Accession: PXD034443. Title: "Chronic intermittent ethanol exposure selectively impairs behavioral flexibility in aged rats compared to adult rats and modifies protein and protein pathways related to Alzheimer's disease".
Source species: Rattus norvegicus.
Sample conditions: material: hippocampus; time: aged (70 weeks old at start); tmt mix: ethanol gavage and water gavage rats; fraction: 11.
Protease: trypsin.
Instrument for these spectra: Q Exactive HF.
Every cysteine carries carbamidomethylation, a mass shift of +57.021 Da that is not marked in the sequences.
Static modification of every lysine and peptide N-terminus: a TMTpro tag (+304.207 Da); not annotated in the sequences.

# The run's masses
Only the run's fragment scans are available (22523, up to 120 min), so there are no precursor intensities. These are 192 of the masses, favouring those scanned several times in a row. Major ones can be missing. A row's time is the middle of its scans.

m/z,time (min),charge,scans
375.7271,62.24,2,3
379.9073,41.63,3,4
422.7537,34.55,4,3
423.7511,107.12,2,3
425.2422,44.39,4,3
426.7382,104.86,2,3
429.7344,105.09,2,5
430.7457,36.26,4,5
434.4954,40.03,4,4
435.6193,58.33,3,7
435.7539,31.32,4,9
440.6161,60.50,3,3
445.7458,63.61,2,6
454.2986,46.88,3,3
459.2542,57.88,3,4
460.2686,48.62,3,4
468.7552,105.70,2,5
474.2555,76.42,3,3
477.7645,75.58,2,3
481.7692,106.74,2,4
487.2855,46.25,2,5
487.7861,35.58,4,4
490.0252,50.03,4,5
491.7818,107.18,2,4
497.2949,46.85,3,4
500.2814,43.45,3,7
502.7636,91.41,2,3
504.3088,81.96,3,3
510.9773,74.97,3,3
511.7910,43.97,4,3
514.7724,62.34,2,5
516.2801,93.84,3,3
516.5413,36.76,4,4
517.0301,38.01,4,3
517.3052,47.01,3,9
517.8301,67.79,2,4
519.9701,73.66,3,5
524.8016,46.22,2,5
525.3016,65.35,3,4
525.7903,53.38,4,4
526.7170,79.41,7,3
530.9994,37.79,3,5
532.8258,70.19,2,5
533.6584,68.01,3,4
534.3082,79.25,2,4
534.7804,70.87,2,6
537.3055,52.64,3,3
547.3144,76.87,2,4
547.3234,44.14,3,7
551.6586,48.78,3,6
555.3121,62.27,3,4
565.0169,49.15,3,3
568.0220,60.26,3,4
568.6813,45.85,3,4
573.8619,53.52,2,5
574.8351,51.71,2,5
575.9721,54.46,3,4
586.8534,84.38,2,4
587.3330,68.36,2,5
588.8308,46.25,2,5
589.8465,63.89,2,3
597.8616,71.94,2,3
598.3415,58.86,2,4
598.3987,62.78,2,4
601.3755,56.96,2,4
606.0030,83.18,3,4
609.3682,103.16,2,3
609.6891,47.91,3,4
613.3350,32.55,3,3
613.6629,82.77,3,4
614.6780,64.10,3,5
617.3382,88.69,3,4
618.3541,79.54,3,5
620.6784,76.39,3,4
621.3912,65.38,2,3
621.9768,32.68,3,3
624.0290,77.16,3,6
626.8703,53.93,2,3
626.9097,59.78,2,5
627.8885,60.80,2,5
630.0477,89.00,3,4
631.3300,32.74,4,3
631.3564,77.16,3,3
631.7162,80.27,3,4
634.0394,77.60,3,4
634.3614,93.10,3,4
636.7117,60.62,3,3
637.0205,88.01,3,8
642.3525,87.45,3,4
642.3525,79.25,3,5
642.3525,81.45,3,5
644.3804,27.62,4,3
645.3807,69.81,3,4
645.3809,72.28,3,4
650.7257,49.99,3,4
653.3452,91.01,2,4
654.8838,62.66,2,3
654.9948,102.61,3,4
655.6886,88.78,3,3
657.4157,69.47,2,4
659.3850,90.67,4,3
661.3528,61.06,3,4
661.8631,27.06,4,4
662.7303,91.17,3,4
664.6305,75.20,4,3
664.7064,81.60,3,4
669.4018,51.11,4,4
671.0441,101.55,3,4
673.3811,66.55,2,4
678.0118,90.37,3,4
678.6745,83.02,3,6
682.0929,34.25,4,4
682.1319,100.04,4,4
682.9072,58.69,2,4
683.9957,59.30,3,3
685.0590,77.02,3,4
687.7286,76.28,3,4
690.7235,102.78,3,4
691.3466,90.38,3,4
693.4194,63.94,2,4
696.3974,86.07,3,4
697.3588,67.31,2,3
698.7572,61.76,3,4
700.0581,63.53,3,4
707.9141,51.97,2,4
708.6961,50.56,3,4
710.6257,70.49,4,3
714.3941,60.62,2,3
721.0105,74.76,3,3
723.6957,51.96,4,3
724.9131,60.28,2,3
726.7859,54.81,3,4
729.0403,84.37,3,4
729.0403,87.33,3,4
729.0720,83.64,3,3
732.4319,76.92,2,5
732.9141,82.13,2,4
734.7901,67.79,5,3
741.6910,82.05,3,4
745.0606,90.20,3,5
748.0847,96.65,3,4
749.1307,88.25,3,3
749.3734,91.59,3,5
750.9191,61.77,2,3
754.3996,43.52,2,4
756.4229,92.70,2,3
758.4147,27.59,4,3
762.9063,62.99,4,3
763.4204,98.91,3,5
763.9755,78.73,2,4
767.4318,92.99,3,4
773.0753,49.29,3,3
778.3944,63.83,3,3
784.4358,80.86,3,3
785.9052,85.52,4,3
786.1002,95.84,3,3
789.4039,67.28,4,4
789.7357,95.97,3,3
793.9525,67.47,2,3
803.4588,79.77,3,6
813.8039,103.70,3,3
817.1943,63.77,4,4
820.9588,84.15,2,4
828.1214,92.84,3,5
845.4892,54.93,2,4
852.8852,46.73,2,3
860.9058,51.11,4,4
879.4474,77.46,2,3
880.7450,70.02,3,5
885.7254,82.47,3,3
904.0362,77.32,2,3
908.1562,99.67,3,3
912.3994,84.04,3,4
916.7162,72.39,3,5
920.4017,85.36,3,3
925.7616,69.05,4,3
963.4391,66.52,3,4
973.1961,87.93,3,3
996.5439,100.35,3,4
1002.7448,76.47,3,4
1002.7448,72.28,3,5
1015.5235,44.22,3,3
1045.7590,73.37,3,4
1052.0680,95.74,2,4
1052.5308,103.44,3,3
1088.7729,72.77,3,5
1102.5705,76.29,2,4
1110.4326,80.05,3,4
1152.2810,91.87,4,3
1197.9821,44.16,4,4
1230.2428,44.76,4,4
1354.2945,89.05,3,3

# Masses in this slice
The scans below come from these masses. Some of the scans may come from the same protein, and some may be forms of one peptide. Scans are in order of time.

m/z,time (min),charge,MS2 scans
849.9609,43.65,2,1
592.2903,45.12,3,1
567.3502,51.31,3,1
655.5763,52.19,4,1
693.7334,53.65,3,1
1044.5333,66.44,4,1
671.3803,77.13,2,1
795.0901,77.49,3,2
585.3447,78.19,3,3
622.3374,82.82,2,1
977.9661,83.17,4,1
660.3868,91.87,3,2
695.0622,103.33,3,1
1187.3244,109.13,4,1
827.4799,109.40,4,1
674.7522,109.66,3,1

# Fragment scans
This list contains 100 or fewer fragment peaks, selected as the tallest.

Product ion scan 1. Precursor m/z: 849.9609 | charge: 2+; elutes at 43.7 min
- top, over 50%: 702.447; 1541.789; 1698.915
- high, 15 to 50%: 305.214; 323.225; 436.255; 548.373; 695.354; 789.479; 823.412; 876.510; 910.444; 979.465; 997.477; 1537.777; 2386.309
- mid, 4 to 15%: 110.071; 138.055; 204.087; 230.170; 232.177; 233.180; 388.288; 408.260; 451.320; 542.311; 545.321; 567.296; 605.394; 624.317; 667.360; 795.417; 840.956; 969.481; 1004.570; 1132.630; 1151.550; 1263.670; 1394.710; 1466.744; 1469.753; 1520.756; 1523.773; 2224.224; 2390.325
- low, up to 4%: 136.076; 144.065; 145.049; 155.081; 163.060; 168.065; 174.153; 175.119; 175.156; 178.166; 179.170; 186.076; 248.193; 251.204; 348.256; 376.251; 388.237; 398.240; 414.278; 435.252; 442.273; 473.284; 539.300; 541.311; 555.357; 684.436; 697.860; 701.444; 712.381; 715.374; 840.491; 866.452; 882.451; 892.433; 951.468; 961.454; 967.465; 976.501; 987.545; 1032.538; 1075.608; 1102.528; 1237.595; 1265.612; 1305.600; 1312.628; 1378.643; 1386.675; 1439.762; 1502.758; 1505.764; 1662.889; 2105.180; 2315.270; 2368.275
Ions assigned: parent at 1698.915, y4 at 702.447, b7 at 997.477, y2 at 548.373, b5 at 823.412, b1 at 436.255, y5 at 789.479, b6 at 910.444, b4 at 695.354, intact tag at 305.214, b7-18 at 979.465, y6 at 876.510, y3 at 605.394, b3 at 624.317, b2 at 567.296, y10 at 1263.670, b9 at 1151.550, a7 at 969.481, y9 at 1132.630, a1 at 408.260, y7 at 1004.570, a4 at 667.360, y1 at 451.320, a5 at 795.417, parent-18(2+) at 840.956, b6-18 at 892.433, y8 at 1075.608, y7-17 at 987.545, a6 at 882.451, a2 at 539.300, internal-PG at 155.081, y4-18 at 684.436
Top hit: MMGAQSSPGPK - 0.99
From: Triple functional domain protein (Trio, F1M0Z1)

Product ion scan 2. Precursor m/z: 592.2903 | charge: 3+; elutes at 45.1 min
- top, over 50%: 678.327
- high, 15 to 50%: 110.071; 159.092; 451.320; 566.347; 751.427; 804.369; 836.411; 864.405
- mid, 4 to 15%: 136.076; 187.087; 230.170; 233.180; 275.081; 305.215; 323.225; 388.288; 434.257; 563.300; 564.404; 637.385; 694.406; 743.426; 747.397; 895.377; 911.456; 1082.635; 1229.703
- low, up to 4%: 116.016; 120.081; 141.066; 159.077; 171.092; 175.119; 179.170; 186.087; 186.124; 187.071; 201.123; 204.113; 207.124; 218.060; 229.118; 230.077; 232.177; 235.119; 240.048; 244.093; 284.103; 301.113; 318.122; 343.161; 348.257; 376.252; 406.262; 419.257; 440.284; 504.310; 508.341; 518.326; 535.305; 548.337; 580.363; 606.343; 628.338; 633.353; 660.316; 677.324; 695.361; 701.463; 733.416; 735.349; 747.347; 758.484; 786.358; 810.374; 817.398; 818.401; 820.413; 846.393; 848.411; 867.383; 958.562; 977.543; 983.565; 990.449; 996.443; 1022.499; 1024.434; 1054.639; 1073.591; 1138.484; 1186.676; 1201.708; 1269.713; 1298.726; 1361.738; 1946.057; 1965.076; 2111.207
Ions assigned: b3 at 678.327, y1 at 451.320, imm W at 159.092, y2 at 566.347, y5 at 751.427, b4 at 864.405, a4 at 836.411, y4 at 694.406, b2 at 563.300, intact tag at 305.215, b1 at 434.257, y3 at 637.385, internal-CGG at 275.081, y6 at 911.456, internal-CG at 218.060, b3-18 at 660.316, b5 at 1024.434, a1 at 406.262, b4-18 at 846.393, a5 at 996.443, internal-GGA at 186.087, internal-GGAD at 301.113, internal-AD at 187.071, y5-18 at 733.416, b7 at 1138.484, a2 at 535.305, y2-18 at 548.337, internal-AD-28 at 159.077, internal-GAD at 244.093
Top hit: EEDWCGGADK - 0.99
From: Triple functional domain protein (Trio, F1M0Z1)

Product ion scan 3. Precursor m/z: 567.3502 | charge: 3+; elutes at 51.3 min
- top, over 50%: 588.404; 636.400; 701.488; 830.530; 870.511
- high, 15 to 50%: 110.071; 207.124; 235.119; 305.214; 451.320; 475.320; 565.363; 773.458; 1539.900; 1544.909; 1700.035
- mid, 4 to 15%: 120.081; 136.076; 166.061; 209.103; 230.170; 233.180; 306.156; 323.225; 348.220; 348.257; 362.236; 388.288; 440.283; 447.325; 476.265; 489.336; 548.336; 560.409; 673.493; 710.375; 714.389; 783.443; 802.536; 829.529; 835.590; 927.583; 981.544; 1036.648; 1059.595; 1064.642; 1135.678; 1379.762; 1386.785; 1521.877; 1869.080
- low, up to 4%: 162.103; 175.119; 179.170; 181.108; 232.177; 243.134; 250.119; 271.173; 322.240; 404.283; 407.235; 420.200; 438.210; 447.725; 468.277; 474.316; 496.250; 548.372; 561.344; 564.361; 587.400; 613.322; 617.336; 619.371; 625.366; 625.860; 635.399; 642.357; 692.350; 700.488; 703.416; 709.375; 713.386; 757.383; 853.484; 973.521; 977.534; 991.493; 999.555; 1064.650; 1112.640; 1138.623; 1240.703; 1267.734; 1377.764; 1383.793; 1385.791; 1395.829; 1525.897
Ions assigned: b5 at 830.530, b3 at 588.404, y3 at 636.400, b4 at 701.488, y5 at 870.511, y2 at 565.363, imm H at 110.071, parent at 1700.035, internal-PH at 235.119, b2 at 475.320, y4 at 773.458, y1 at 451.320, internal-PH-28 at 207.124, intact tag at 305.214, a5 at 802.536, b7 at 1064.642, b1 at 362.236, a3 at 560.409, a2 at 447.325, internal-HA at 209.103, y6-18 at 981.544, b8 at 1135.678, y2-17 at 548.336, a4 at 673.493, b6 at 927.583, a7 at 1036.648, internal-PHA at 306.156, y5-17 at 853.484, y6 at 999.555, internal-LE at 243.134, internal-PHAN at 420.200, b9(2+) at 625.366, internal-HA-28 at 181.108, y3-17 at 619.371, parent-18(3+) at 561.344, y7 at 1112.640
Top hit: GLLLEPHANK - 0.99
From: Phospholipid-transporting ATPase ABCA3 (Abca3, A0A0G2K1Q8)

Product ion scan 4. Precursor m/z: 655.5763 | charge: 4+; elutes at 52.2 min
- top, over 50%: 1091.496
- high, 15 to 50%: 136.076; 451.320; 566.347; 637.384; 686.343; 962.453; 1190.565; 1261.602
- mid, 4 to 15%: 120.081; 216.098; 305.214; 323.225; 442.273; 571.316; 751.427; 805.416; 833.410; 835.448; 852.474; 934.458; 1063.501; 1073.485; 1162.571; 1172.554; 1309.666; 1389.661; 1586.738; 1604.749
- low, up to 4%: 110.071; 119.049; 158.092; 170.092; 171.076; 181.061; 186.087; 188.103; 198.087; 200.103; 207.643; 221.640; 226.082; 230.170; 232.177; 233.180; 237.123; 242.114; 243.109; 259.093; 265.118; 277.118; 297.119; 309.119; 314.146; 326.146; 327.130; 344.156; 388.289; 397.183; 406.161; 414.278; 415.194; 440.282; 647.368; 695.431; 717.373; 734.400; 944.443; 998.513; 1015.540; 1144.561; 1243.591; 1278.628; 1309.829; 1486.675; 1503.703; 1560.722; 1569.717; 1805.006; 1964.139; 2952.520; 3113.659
Ions assigned: b6 at 1091.496, b7 at 1190.565, b5 at 962.453, b3 at 686.343, y2 at 566.347, imm Y at 136.076, b8 at 1261.602, y1 at 451.320, y3 at 637.384, b4 at 833.410, y4 at 751.427, y5 at 852.474, a4 at 805.416, a6 at 1063.501, a7 at 1162.571, b9 at 1389.661, b6-18 at 1073.485, b1 at 442.273, b11-18 at 1586.738, internal-NT at 216.098, b2 at 571.316, a5 at 934.458, imm F at 120.081, y5-17 at 835.448, b7-18 at 1172.554, intact tag at 305.214, b11 at 1604.749, y4-17 at 734.400, internal-AQ at 200.103, internal-NT-18 at 198.087, b8-18 at 1243.591, internal-TY-28 at 237.123, imm H at 110.071, b10 at 1503.703, b1(2+) at 221.640, internal-QNT-18 at 326.146, internal-QN at 243.109, y6 at 1015.540, y6-17 at 998.513, b5-18 at 944.443, internal-NA-28 at 158.092, internal-TY at 265.118, b10-17 at 1486.675, internal-EE at 259.093, internal-NT-28 at 188.103, internal-NA at 186.087, a1 at 414.278, internal-FEE at 406.161, internal-FE at 277.118, internal-AQN at 314.146, internal-AQNT at 415.194, internal-QNT at 344.156
Top hit: HEDFEEVAQNTYTNADK - 0.99
From: Triple functional domain protein (Trio, F1M0Z1)

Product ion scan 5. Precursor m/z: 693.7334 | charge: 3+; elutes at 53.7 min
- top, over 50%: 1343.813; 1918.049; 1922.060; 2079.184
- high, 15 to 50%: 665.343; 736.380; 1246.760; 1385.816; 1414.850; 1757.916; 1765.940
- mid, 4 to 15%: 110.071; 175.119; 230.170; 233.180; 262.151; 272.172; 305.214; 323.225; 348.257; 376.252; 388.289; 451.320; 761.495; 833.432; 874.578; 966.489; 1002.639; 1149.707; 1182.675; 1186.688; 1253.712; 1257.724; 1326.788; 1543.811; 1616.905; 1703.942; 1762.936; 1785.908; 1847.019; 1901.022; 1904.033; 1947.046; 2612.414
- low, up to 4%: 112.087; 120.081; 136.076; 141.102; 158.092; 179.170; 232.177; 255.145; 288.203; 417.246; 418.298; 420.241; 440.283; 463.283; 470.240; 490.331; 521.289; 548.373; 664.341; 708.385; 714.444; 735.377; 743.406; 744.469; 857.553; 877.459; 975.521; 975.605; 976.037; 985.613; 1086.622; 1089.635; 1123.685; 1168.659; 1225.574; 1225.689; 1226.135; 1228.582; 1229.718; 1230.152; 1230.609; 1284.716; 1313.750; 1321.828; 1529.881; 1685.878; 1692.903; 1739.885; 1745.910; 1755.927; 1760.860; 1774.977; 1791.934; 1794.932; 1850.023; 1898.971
Ions assigned: parent at 2079.184, y9 at 1343.813, b4 at 665.343, y10 at 1414.850, y8 at 1246.760, b5 at 736.380, y5 at 874.578, y13 at 1703.942, intact tag at 305.214, y4 at 761.495, b1 at 376.252, y9-17 at 1326.788, y6 at 1002.639, y2 at 272.172, y1 at 175.119, a1 at 348.257, y7 at 1149.707, b6 at 833.432, y12 at 1616.905, y11 at 1529.881, b2 at 463.283, internal-PPFQ at 470.240, imm F at 120.081, y4-17 at 744.469, a5 at 708.385, y2-17 at 255.145, y6-17 at 985.613, y5-17 at 857.553, imm R-17 at 112.087, y1-17 at 158.092
Top hit: ASSDAPPFQLGKPR - 0.99
From: Sideroflexin-5 (Sfxn5, Q8CFD0)

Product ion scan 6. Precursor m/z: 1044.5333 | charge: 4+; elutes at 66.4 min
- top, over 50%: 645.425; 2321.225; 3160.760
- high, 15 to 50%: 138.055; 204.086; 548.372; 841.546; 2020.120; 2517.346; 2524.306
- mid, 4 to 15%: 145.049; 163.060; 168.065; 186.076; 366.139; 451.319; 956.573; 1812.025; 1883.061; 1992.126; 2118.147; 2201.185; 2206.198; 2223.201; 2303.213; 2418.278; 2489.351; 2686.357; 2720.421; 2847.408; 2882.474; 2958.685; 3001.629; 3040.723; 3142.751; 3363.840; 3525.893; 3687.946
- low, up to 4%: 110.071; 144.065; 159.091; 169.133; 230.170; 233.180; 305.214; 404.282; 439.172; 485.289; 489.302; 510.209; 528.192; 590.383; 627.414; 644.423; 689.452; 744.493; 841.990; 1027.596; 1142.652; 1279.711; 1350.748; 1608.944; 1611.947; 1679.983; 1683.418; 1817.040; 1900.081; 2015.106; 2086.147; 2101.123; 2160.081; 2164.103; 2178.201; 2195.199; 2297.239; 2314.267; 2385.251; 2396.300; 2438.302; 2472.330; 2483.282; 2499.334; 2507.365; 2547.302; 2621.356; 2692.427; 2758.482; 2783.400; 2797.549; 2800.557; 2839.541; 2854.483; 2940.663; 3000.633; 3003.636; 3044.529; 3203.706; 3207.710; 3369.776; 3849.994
Ions assigned: none
Top hit: none found

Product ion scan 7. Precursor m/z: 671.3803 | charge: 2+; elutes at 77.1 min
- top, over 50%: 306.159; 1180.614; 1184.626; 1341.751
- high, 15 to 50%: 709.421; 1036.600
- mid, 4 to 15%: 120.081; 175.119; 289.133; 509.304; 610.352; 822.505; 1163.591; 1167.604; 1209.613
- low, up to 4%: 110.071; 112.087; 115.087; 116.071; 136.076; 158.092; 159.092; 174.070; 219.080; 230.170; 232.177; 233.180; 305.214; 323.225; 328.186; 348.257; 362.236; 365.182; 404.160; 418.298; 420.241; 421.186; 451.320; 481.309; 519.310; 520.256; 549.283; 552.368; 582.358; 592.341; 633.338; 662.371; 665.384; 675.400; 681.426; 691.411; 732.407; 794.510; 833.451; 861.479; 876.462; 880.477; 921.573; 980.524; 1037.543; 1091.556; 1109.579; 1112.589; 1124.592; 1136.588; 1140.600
Ions assigned: y2 at 306.159, parent at 1341.751, b7 at 1036.600, b4 at 709.421, y1 at 175.119, b5 at 822.505, b3 at 610.352, y2-17 at 289.133, imm F at 120.081, b2 at 509.304, b6 at 921.573, y1-17 at 158.092, intact tag at 305.214, a4 at 681.426, b1 at 362.236, b4-18 at 691.411, y7 at 833.451, y8 at 980.524, y3-17 at 404.160, b3-18 at 592.341, parent-18(2+) at 662.371, y3 at 421.186, y5 at 633.338, y6 at 732.407, a2 at 481.309, y4 at 520.256, imm R-17 at 112.087, a5 at 794.510, internal-IVD at 328.186, a3 at 582.358
Top hit: GFTVIVDMR - 0.99
From: Triple functional domain protein (Trio, F1M0Z1)

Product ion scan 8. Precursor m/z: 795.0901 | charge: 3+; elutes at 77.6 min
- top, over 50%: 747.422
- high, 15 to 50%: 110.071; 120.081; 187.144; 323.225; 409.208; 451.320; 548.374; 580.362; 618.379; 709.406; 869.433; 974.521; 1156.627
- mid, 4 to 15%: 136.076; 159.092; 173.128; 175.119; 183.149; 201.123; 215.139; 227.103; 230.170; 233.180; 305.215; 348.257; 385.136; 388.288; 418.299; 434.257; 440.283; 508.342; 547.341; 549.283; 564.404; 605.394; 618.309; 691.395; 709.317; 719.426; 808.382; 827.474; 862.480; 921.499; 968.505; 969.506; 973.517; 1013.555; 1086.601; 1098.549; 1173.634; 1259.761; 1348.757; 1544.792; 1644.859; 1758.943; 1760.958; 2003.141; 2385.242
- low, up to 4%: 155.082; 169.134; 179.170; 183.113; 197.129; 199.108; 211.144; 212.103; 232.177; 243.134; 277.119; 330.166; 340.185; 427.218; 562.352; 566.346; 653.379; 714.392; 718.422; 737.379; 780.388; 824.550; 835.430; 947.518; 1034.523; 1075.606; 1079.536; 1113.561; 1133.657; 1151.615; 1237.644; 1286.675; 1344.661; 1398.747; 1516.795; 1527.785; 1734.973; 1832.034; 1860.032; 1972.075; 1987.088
Ions assigned: b4 at 747.422, y1 at 451.320, y4 at 869.433, y2 at 580.362, b3 at 618.379, y3 at 709.406, b6 at 973.517, intact tag at 305.215, b7 at 1086.601, b2 at 547.341, b1 at 434.257, b8 at 1173.634, a4 at 719.426, y3-18 at 691.395, y5 at 968.505, internal-PELS at 427.218, internal-PEL at 340.185, y2-18 at 562.352, y6-18 at 1079.536, internal-ELS at 330.166
Top hit: EIAEPELSIEVCEEK - 0.99
From: Cytoskeleton-associated protein 5 (Ckap5, A0A8I6ALB1)

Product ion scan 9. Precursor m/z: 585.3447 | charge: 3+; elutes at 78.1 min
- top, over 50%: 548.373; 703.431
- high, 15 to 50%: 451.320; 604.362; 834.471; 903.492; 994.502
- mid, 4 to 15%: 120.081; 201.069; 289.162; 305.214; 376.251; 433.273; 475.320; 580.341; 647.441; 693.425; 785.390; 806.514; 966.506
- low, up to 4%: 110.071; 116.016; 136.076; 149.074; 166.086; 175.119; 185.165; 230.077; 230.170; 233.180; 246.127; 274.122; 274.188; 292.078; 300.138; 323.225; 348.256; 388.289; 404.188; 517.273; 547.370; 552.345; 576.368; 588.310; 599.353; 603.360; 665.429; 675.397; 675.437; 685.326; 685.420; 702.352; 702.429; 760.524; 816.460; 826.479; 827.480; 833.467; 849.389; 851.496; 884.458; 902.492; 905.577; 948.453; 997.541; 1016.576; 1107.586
Ions assigned: y2 at 548.373, b4 at 703.431, b3 at 604.362, b5 at 834.471, b6 at 994.502, y1 at 451.320, y3 at 647.441, b2 at 475.320, a6 at 966.506, b1 at 376.251, intact tag at 305.214, internal-CI-28 at 246.127, a4 at 675.437, b7 at 1107.586, internal-CI at 274.122, b4-18 at 685.420, internal-MC at 292.078, a3 at 576.368, a1 at 348.256, y4 at 760.524, b5-18 at 816.460
Top hit: AVEVMCIVPK - 0.99
From: Triple functional domain protein (Trio, F1M0Z1)

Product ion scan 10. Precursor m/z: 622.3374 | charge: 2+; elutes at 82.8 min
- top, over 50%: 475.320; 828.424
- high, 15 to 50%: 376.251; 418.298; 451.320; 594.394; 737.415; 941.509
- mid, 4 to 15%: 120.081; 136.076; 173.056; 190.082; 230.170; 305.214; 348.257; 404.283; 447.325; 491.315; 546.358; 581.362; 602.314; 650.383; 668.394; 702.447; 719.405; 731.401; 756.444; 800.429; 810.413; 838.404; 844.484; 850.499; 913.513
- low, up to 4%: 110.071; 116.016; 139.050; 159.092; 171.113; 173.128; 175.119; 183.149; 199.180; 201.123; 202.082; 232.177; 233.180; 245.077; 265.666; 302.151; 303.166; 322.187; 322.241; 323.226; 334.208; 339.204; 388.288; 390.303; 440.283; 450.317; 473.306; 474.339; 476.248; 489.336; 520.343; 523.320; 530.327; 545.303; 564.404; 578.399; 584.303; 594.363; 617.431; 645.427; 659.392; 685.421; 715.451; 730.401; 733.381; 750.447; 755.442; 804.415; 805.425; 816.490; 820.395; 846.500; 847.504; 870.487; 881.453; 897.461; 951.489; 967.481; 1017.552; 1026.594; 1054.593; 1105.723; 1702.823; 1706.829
Ions assigned: b4 at 828.424, b5 at 941.509, b1 at 418.298, b2 at 581.362, a4 at 800.429, imm Y at 136.076, b3 at 668.394, b3-18 at 650.383, y2 at 190.082, intact tag at 305.214, y2-17 at 173.056, a5 at 913.513, b4-18 at 810.413, y3 at 303.166, b6 at 1054.593, a1 at 390.303, a6 at 1026.594
Top hit: LYSCIIGN - 0.98
From: Cytoskeleton-associated protein 5 (Ckap5, A0A8I6ALB1)

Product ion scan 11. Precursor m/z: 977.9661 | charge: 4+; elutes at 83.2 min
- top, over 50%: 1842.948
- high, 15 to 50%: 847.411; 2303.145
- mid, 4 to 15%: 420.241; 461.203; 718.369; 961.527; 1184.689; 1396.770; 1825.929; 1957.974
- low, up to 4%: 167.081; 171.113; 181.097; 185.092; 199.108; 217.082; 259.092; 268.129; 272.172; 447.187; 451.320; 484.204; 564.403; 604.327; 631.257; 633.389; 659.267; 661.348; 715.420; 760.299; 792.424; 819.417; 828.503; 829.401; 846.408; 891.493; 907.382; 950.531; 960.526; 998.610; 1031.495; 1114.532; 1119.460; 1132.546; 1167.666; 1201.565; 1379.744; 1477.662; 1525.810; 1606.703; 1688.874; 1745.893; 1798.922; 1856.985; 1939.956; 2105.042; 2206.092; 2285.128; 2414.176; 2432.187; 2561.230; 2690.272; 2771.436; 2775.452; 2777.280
Ions assigned: y16 at 1842.948, b6 at 847.411, y20 at 2303.145, y10 at 1184.689, y12 at 1396.770, b1 at 420.241, y16-17 at 1825.929, b5 at 718.369, internal-PTFD at 461.203, y17 at 1957.974, a6 at 819.417, y18 at 2105.042, y21 at 2432.187, y19 at 2206.092, y12-17 at 1379.744, y15 at 1745.893, y22 at 2561.230, internal-PGYEPD at 659.267, y20-18 at 2285.128, b13 at 1606.703, internal-PGYE at 447.187, b8 at 1031.495, b3 at 604.327, internal-PSTSEE at 631.257, y21-18 at 2414.176, b4 at 661.348, b9 at 1132.546, y14 at 1688.874, y13 at 1525.810, internal-PT at 199.108, internal-EE at 259.092, y7 at 828.503, b9-18 at 1114.532, y6 at 715.420, internal-AV at 171.113, b10-18 at 1201.565, y23 at 2690.272, internal-PS-18 at 167.081, y10-17 at 1167.666, y17-18 at 1939.956, y2 at 272.172, internal-PS at 185.092, b6-18 at 829.401, internal-SE at 217.082, y9 at 998.610, internal-PT-18 at 181.097, b12 at 1477.662
Top hit: DPSGGEPSTSEEEPTFDPGYEPDWAVISTVRPR - 0.99
From: TBC1 domain family member 17 (Tbc1d17, A6JAS9)

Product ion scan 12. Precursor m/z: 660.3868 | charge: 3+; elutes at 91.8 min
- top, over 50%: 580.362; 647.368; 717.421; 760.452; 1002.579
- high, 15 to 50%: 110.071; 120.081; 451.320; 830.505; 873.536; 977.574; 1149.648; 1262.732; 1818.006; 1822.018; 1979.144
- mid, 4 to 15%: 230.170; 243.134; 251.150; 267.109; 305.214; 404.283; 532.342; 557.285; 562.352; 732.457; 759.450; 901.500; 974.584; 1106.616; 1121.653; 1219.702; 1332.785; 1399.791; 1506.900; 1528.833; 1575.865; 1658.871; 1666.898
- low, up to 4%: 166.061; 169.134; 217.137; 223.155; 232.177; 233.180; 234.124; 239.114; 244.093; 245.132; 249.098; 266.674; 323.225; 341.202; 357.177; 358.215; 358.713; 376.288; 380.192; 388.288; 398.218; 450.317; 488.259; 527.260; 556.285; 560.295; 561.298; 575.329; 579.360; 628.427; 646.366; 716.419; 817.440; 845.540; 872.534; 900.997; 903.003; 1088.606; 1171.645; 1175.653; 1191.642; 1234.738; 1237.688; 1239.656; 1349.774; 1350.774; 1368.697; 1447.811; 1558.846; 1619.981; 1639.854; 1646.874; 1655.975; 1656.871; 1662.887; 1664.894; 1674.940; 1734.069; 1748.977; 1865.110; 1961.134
Ions assigned: y3 at 717.421, b4 at 760.452, b6 at 1002.579, b3 at 647.368, y2 at 580.362, imm H at 110.071, b5 at 873.536, y1 at 451.320, imm F at 120.081, b7 at 1149.648, parent at 1979.144, y4 at 830.505, b8 at 1262.732, y5 at 977.574, b1 at 404.283, y6 at 1106.616, b2 at 532.342, y2-18 at 562.352, a7 at 1121.653, internal-LE at 243.134, intact tag at 305.214, a4 at 732.457, internal-HE at 267.109, y7 at 1219.702, b10 at 1528.833, y8 at 1332.785, a6 at 974.584, y10 at 1575.865, internal-LH at 251.150, b9 at 1399.791, a1 at 376.288, y6-18 at 1088.606, y9 at 1447.811, a5 at 845.540, y10-17 at 1558.846, internal-QD at 244.093, internal-FLH at 398.218, internal-HE-28 at 239.114, internal-QDL at 357.177, a8 at 1234.738, internal-LH-28 at 223.155, internal-EFLH at 527.260, internal-LHE at 380.192, internal-HE-18 at 249.098
Top hit: VQDLLEFLHEK - 0.99
From: Triple functional domain protein (Trio, F1M0Z1)

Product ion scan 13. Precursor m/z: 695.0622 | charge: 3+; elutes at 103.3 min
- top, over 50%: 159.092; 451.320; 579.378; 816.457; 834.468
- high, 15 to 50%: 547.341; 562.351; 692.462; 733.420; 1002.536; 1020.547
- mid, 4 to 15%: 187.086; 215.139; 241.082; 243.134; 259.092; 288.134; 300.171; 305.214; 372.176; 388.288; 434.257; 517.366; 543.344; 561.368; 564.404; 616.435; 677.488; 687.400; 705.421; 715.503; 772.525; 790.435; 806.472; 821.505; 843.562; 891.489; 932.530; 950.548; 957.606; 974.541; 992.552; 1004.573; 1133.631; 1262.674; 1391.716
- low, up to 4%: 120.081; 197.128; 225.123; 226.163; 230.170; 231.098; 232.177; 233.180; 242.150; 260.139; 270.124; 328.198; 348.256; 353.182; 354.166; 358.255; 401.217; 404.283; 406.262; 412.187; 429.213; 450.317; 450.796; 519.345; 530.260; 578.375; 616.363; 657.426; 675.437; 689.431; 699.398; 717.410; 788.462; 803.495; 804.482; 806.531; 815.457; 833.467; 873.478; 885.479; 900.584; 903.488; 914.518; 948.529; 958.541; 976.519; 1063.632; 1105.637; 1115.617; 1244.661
Ions assigned: b4 at 834.468, imm W at 159.092, y1 at 451.320, b4-18 at 816.457, y2 at 579.378, b3 at 733.420, b5 at 1020.547, b5-18 at 1002.536, y2-17 at 562.351, b2 at 547.341, y3 at 692.462, y5 at 950.548, y4 at 821.505, b1 at 434.257, a5 at 992.552, b6 at 1133.631, y2-18 at 561.368, internal-LE at 243.134, a3 at 705.421, internal-EE at 259.092, internal-LE-28 at 215.139, intact tag at 305.214, y5-18 at 932.530, b7 at 1262.674, internal-WT at 288.134, internal-LEE at 372.176, b8 at 1391.716, internal-EE-18 at 241.082, a4 at 806.472, internal-LW at 300.171, y6 at 1063.632, internal-WLE at 429.213, y4-18 at 803.495, internal-WT-28 at 260.139, internal-LQ at 242.150, y4-17 at 804.482, internal-WT-18 at 270.124, a2 at 519.345, internal-LE-18 at 225.123, internal-LEE-18 at 354.166, y3-17 at 675.437, internal-EE-28 at 231.098, internal-LWT at 401.217, b6-18 at 1115.617, y1(2+) at 226.163, internal-TWLE at 530.260, b7-18 at 1244.661, a6 at 1105.637, a1 at 406.262
Top hit: ELWTWLEELQK - 0.99
From: Triple functional domain protein (Trio, F1M0Z1)

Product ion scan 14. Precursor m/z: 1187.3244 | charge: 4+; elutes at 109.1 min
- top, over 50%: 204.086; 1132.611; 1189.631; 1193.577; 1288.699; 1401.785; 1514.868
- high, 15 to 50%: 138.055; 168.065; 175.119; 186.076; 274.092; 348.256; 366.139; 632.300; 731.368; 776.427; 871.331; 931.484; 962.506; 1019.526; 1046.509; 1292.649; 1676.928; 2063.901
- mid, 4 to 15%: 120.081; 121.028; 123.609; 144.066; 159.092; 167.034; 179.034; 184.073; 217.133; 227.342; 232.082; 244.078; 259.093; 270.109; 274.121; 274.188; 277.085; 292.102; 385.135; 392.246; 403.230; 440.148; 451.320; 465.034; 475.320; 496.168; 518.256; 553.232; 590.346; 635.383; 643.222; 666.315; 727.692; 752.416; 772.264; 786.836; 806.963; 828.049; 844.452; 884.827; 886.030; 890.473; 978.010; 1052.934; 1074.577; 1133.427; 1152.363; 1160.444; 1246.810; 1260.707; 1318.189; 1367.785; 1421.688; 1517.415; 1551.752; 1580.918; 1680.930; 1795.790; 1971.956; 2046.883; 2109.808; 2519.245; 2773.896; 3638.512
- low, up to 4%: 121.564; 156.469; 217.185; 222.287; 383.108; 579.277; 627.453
Ions assigned: b9 at 1288.699, b8 at 1189.631, b10 at 1401.785, b11 at 1514.868, y10 at 1193.577, b7 at 1132.611, y18 at 2063.901, b6 at 1019.526, y6 at 731.368, y9 at 1046.509, y8 at 931.484, b5 at 962.506, b4 at 776.427, a1 at 348.256, y11 at 1292.649, y1 at 175.119, y5 at 632.300, b3 at 590.346, y2 at 274.188, y18-17 at 2046.883, internal-PGDDEE at 643.222, y7 at 844.452, internal-LYEM[Oxidation] at 553.232, internal-YEM[Oxidation] at 440.148, internal-PGDD at 385.135, y3 at 403.230, b2 at 475.320, imm W at 159.092, internal-PGD at 270.109, y12 at 1421.688, imm F at 120.081, internal-EM[Oxidation] at 277.085, y4 at 518.256, internal-EE at 259.093, a9 at 1260.707
Top hit: AVDWWGLGVLLYEM[Oxidation]LVGESPFPGDDEEEVFDSIVNDEVR - 0.80; else AVDWWGLGVLIYEM[Oxidation]LVGESPFPGDDEEEVFDSIVNDEVR - 0.15
The I/L forms fit the peaks equally well.
From: Serine/threonine-protein kinase N1 (Pkn1, Q63433) (or a close relative)

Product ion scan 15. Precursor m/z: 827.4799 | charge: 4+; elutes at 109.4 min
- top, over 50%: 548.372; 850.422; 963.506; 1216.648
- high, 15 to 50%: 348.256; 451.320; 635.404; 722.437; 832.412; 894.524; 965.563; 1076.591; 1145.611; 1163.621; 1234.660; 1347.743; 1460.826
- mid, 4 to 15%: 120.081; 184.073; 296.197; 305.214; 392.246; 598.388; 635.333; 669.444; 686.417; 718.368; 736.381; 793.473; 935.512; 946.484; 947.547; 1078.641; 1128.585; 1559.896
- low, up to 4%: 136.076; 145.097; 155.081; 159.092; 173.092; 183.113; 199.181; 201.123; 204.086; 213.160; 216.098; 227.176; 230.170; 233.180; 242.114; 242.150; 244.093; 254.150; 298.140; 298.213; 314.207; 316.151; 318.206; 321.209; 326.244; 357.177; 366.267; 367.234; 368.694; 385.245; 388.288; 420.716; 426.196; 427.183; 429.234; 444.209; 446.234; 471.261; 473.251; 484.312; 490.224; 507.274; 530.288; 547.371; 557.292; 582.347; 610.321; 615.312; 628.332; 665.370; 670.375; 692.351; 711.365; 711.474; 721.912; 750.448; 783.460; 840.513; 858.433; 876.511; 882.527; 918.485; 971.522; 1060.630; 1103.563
Ions assigned: b6 at 963.506, y2 at 548.372, b9-18 at 1216.648, b5 at 850.422, b7 at 1076.591, b10 at 1347.743, b8-18 at 1145.611, y4 at 722.437, b11 at 1460.826, y1 at 451.320, b9 at 1234.660, b8 at 1163.621, y6 at 894.524, b5-18 at 832.412, y3 at 635.404, y7 at 965.563, y5 at 793.473, b12 at 1559.896, b4-18 at 718.368, b3 at 635.333, a6 at 935.512, b4 at 736.381, y8 at 1078.641, y7-18 at 947.547, intact tag at 305.214, b1 at 392.246, internal-ILS-18 at 296.197, b6-17 at 946.484, b2 at 507.274, internal-DSL at 316.151, y6-18 at 876.511, internal-ILS at 314.207, internal-DSLL at 429.234, internal-DQ at 244.093, internal-LQD at 357.177, internal-IL-28 at 199.181, internal-LQDS at 444.209, internal-LS-18 at 183.113, internal-LLV at 326.244, internal-LQ at 242.150, internal-DSL-18 at 298.140, internal-TN at 216.098, internal-ILSA at 385.245, internal-AT at 173.092, internal-AT-18 at 155.081, y3(2+) at 318.206, internal-LV at 213.160, internal-ALL at 298.213, y8-18 at 1060.630, internal-AT-28 at 145.097, internal-IL at 227.176, internal-LS at 201.123
Top hit: SDQTNILSALLVLLQDSLLATASSPK - 0.99
From: Cytoskeleton-associated protein 5 (Ckap5, A0A8I6ALB1)

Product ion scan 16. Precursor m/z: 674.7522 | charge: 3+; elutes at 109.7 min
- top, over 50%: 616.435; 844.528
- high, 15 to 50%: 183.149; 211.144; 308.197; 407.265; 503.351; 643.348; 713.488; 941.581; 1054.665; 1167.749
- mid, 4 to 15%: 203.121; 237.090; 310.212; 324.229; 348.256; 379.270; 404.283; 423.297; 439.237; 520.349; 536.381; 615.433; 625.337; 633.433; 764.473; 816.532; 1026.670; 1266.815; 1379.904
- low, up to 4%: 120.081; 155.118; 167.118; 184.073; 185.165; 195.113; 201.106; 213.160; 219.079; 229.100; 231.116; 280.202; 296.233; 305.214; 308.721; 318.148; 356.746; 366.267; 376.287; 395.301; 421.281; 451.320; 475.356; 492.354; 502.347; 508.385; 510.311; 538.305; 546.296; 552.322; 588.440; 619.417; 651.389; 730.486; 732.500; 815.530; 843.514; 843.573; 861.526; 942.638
Ions assigned: b5 at 844.528, b3 at 616.435, b7 at 1054.665, b2 at 503.351, b4 at 713.488, internal-LPP at 308.197, b6 at 941.581, internal-VLPP at 407.265, b8 at 1167.749, y6 at 643.348, internal-LP at 211.144, internal-LP-28 at 183.149, y2 at 237.090, b1 at 404.283, internal-PIL at 324.229, b9 at 1266.815, internal-PILVL at 536.381, internal-PILVLP at 633.433, internal-PILV at 423.297, a5 at 816.532, internal-VM-28 at 203.121, internal-VLP at 310.212, b10 at 1379.904, internal-LPMP at 439.237, a7 at 1026.670, y6-18 at 625.337, internal-PMPILV at 651.389, internal-PPIVM at 538.305, internal-PP at 195.113, internal-VM at 231.116, a1 at 376.287, internal-PMPIL at 552.322, internal-PM at 229.100, a3 at 588.440, internal-VL-28 at 185.165, internal-PP-28 at 167.118, internal-VL at 213.160, internal-LPPI at 421.281, y3-18 at 318.148, intact tag at 305.214, internal-PM-28 at 201.106, y2-18 at 219.079, y5 at 546.296, a2 at 475.356
Top hit: VVLPMPILVLPPIVMS - 0.99
From: Sideroflexin-5 (Sfxn5, Q8CFD0)

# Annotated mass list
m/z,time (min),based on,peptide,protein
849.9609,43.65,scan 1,MMGAQSSPGPK,Trio
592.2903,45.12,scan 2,EEDWCGGADK,Trio
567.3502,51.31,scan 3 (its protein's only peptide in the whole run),GLLLEPHANK,Abca3 (rests on one peptide)
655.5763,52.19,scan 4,HEDFEEVAQNTYTNADK,Trio
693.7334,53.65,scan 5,ASSDAPPFQLGKPR,Sfxn5
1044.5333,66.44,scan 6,unknown,-
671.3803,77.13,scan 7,GFTVIVDMR,Trio
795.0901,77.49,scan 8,EIAEPELSIEVCEEK,Ckap5
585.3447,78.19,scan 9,AVEVMCIVPK,Trio
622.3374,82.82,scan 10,LYSCIIGN,Ckap5
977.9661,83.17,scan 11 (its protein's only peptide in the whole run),DPSGGEPSTSEEEPTFDPGYEPDWAVISTVRPR,Tbc1d17 (rests on one peptide)
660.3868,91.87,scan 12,VQDLLEFLHEK,Trio
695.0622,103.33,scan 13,ELWTWLEELQK,Trio
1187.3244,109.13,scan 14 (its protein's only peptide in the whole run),AVDWWGLGVLLYEM[Oxidation]LVGESPFPGDDEEEVFDSIVNDEVR (I or L uncertain),Pkn1 (or a close relative) (rests on one peptide)
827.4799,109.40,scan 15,SDQTNILSALLVLLQDSLLATASSPK,Ckap5
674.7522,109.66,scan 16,VVLPMPILVLPPIVMS,Sfxn5

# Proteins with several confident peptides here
- Scans 1, 2, 4, 7, 9, 12 and 13: 7 peptides of Triple functional domain protein (Trio, F1M0Z1). These scans cover residues 123-131, 610-626, 682-692, 878-888, 1037-1046, 1757-1767 and 2132-2141 of its 3100 residues.
- Scans 5 and 16: 2 peptides of Sideroflexin-5 (Sfxn5, Q8CFD0). These scans cover residues 20-33 and 259-274 of its 342 residues.
- Scans 8, 10 and 15: 3 peptides of Cytoskeleton-associated protein 5 (Ckap5, A0A8I6ALB1). These scans cover residues 581-595, 1621-1628 and 1687-1712 of its 2040 residues.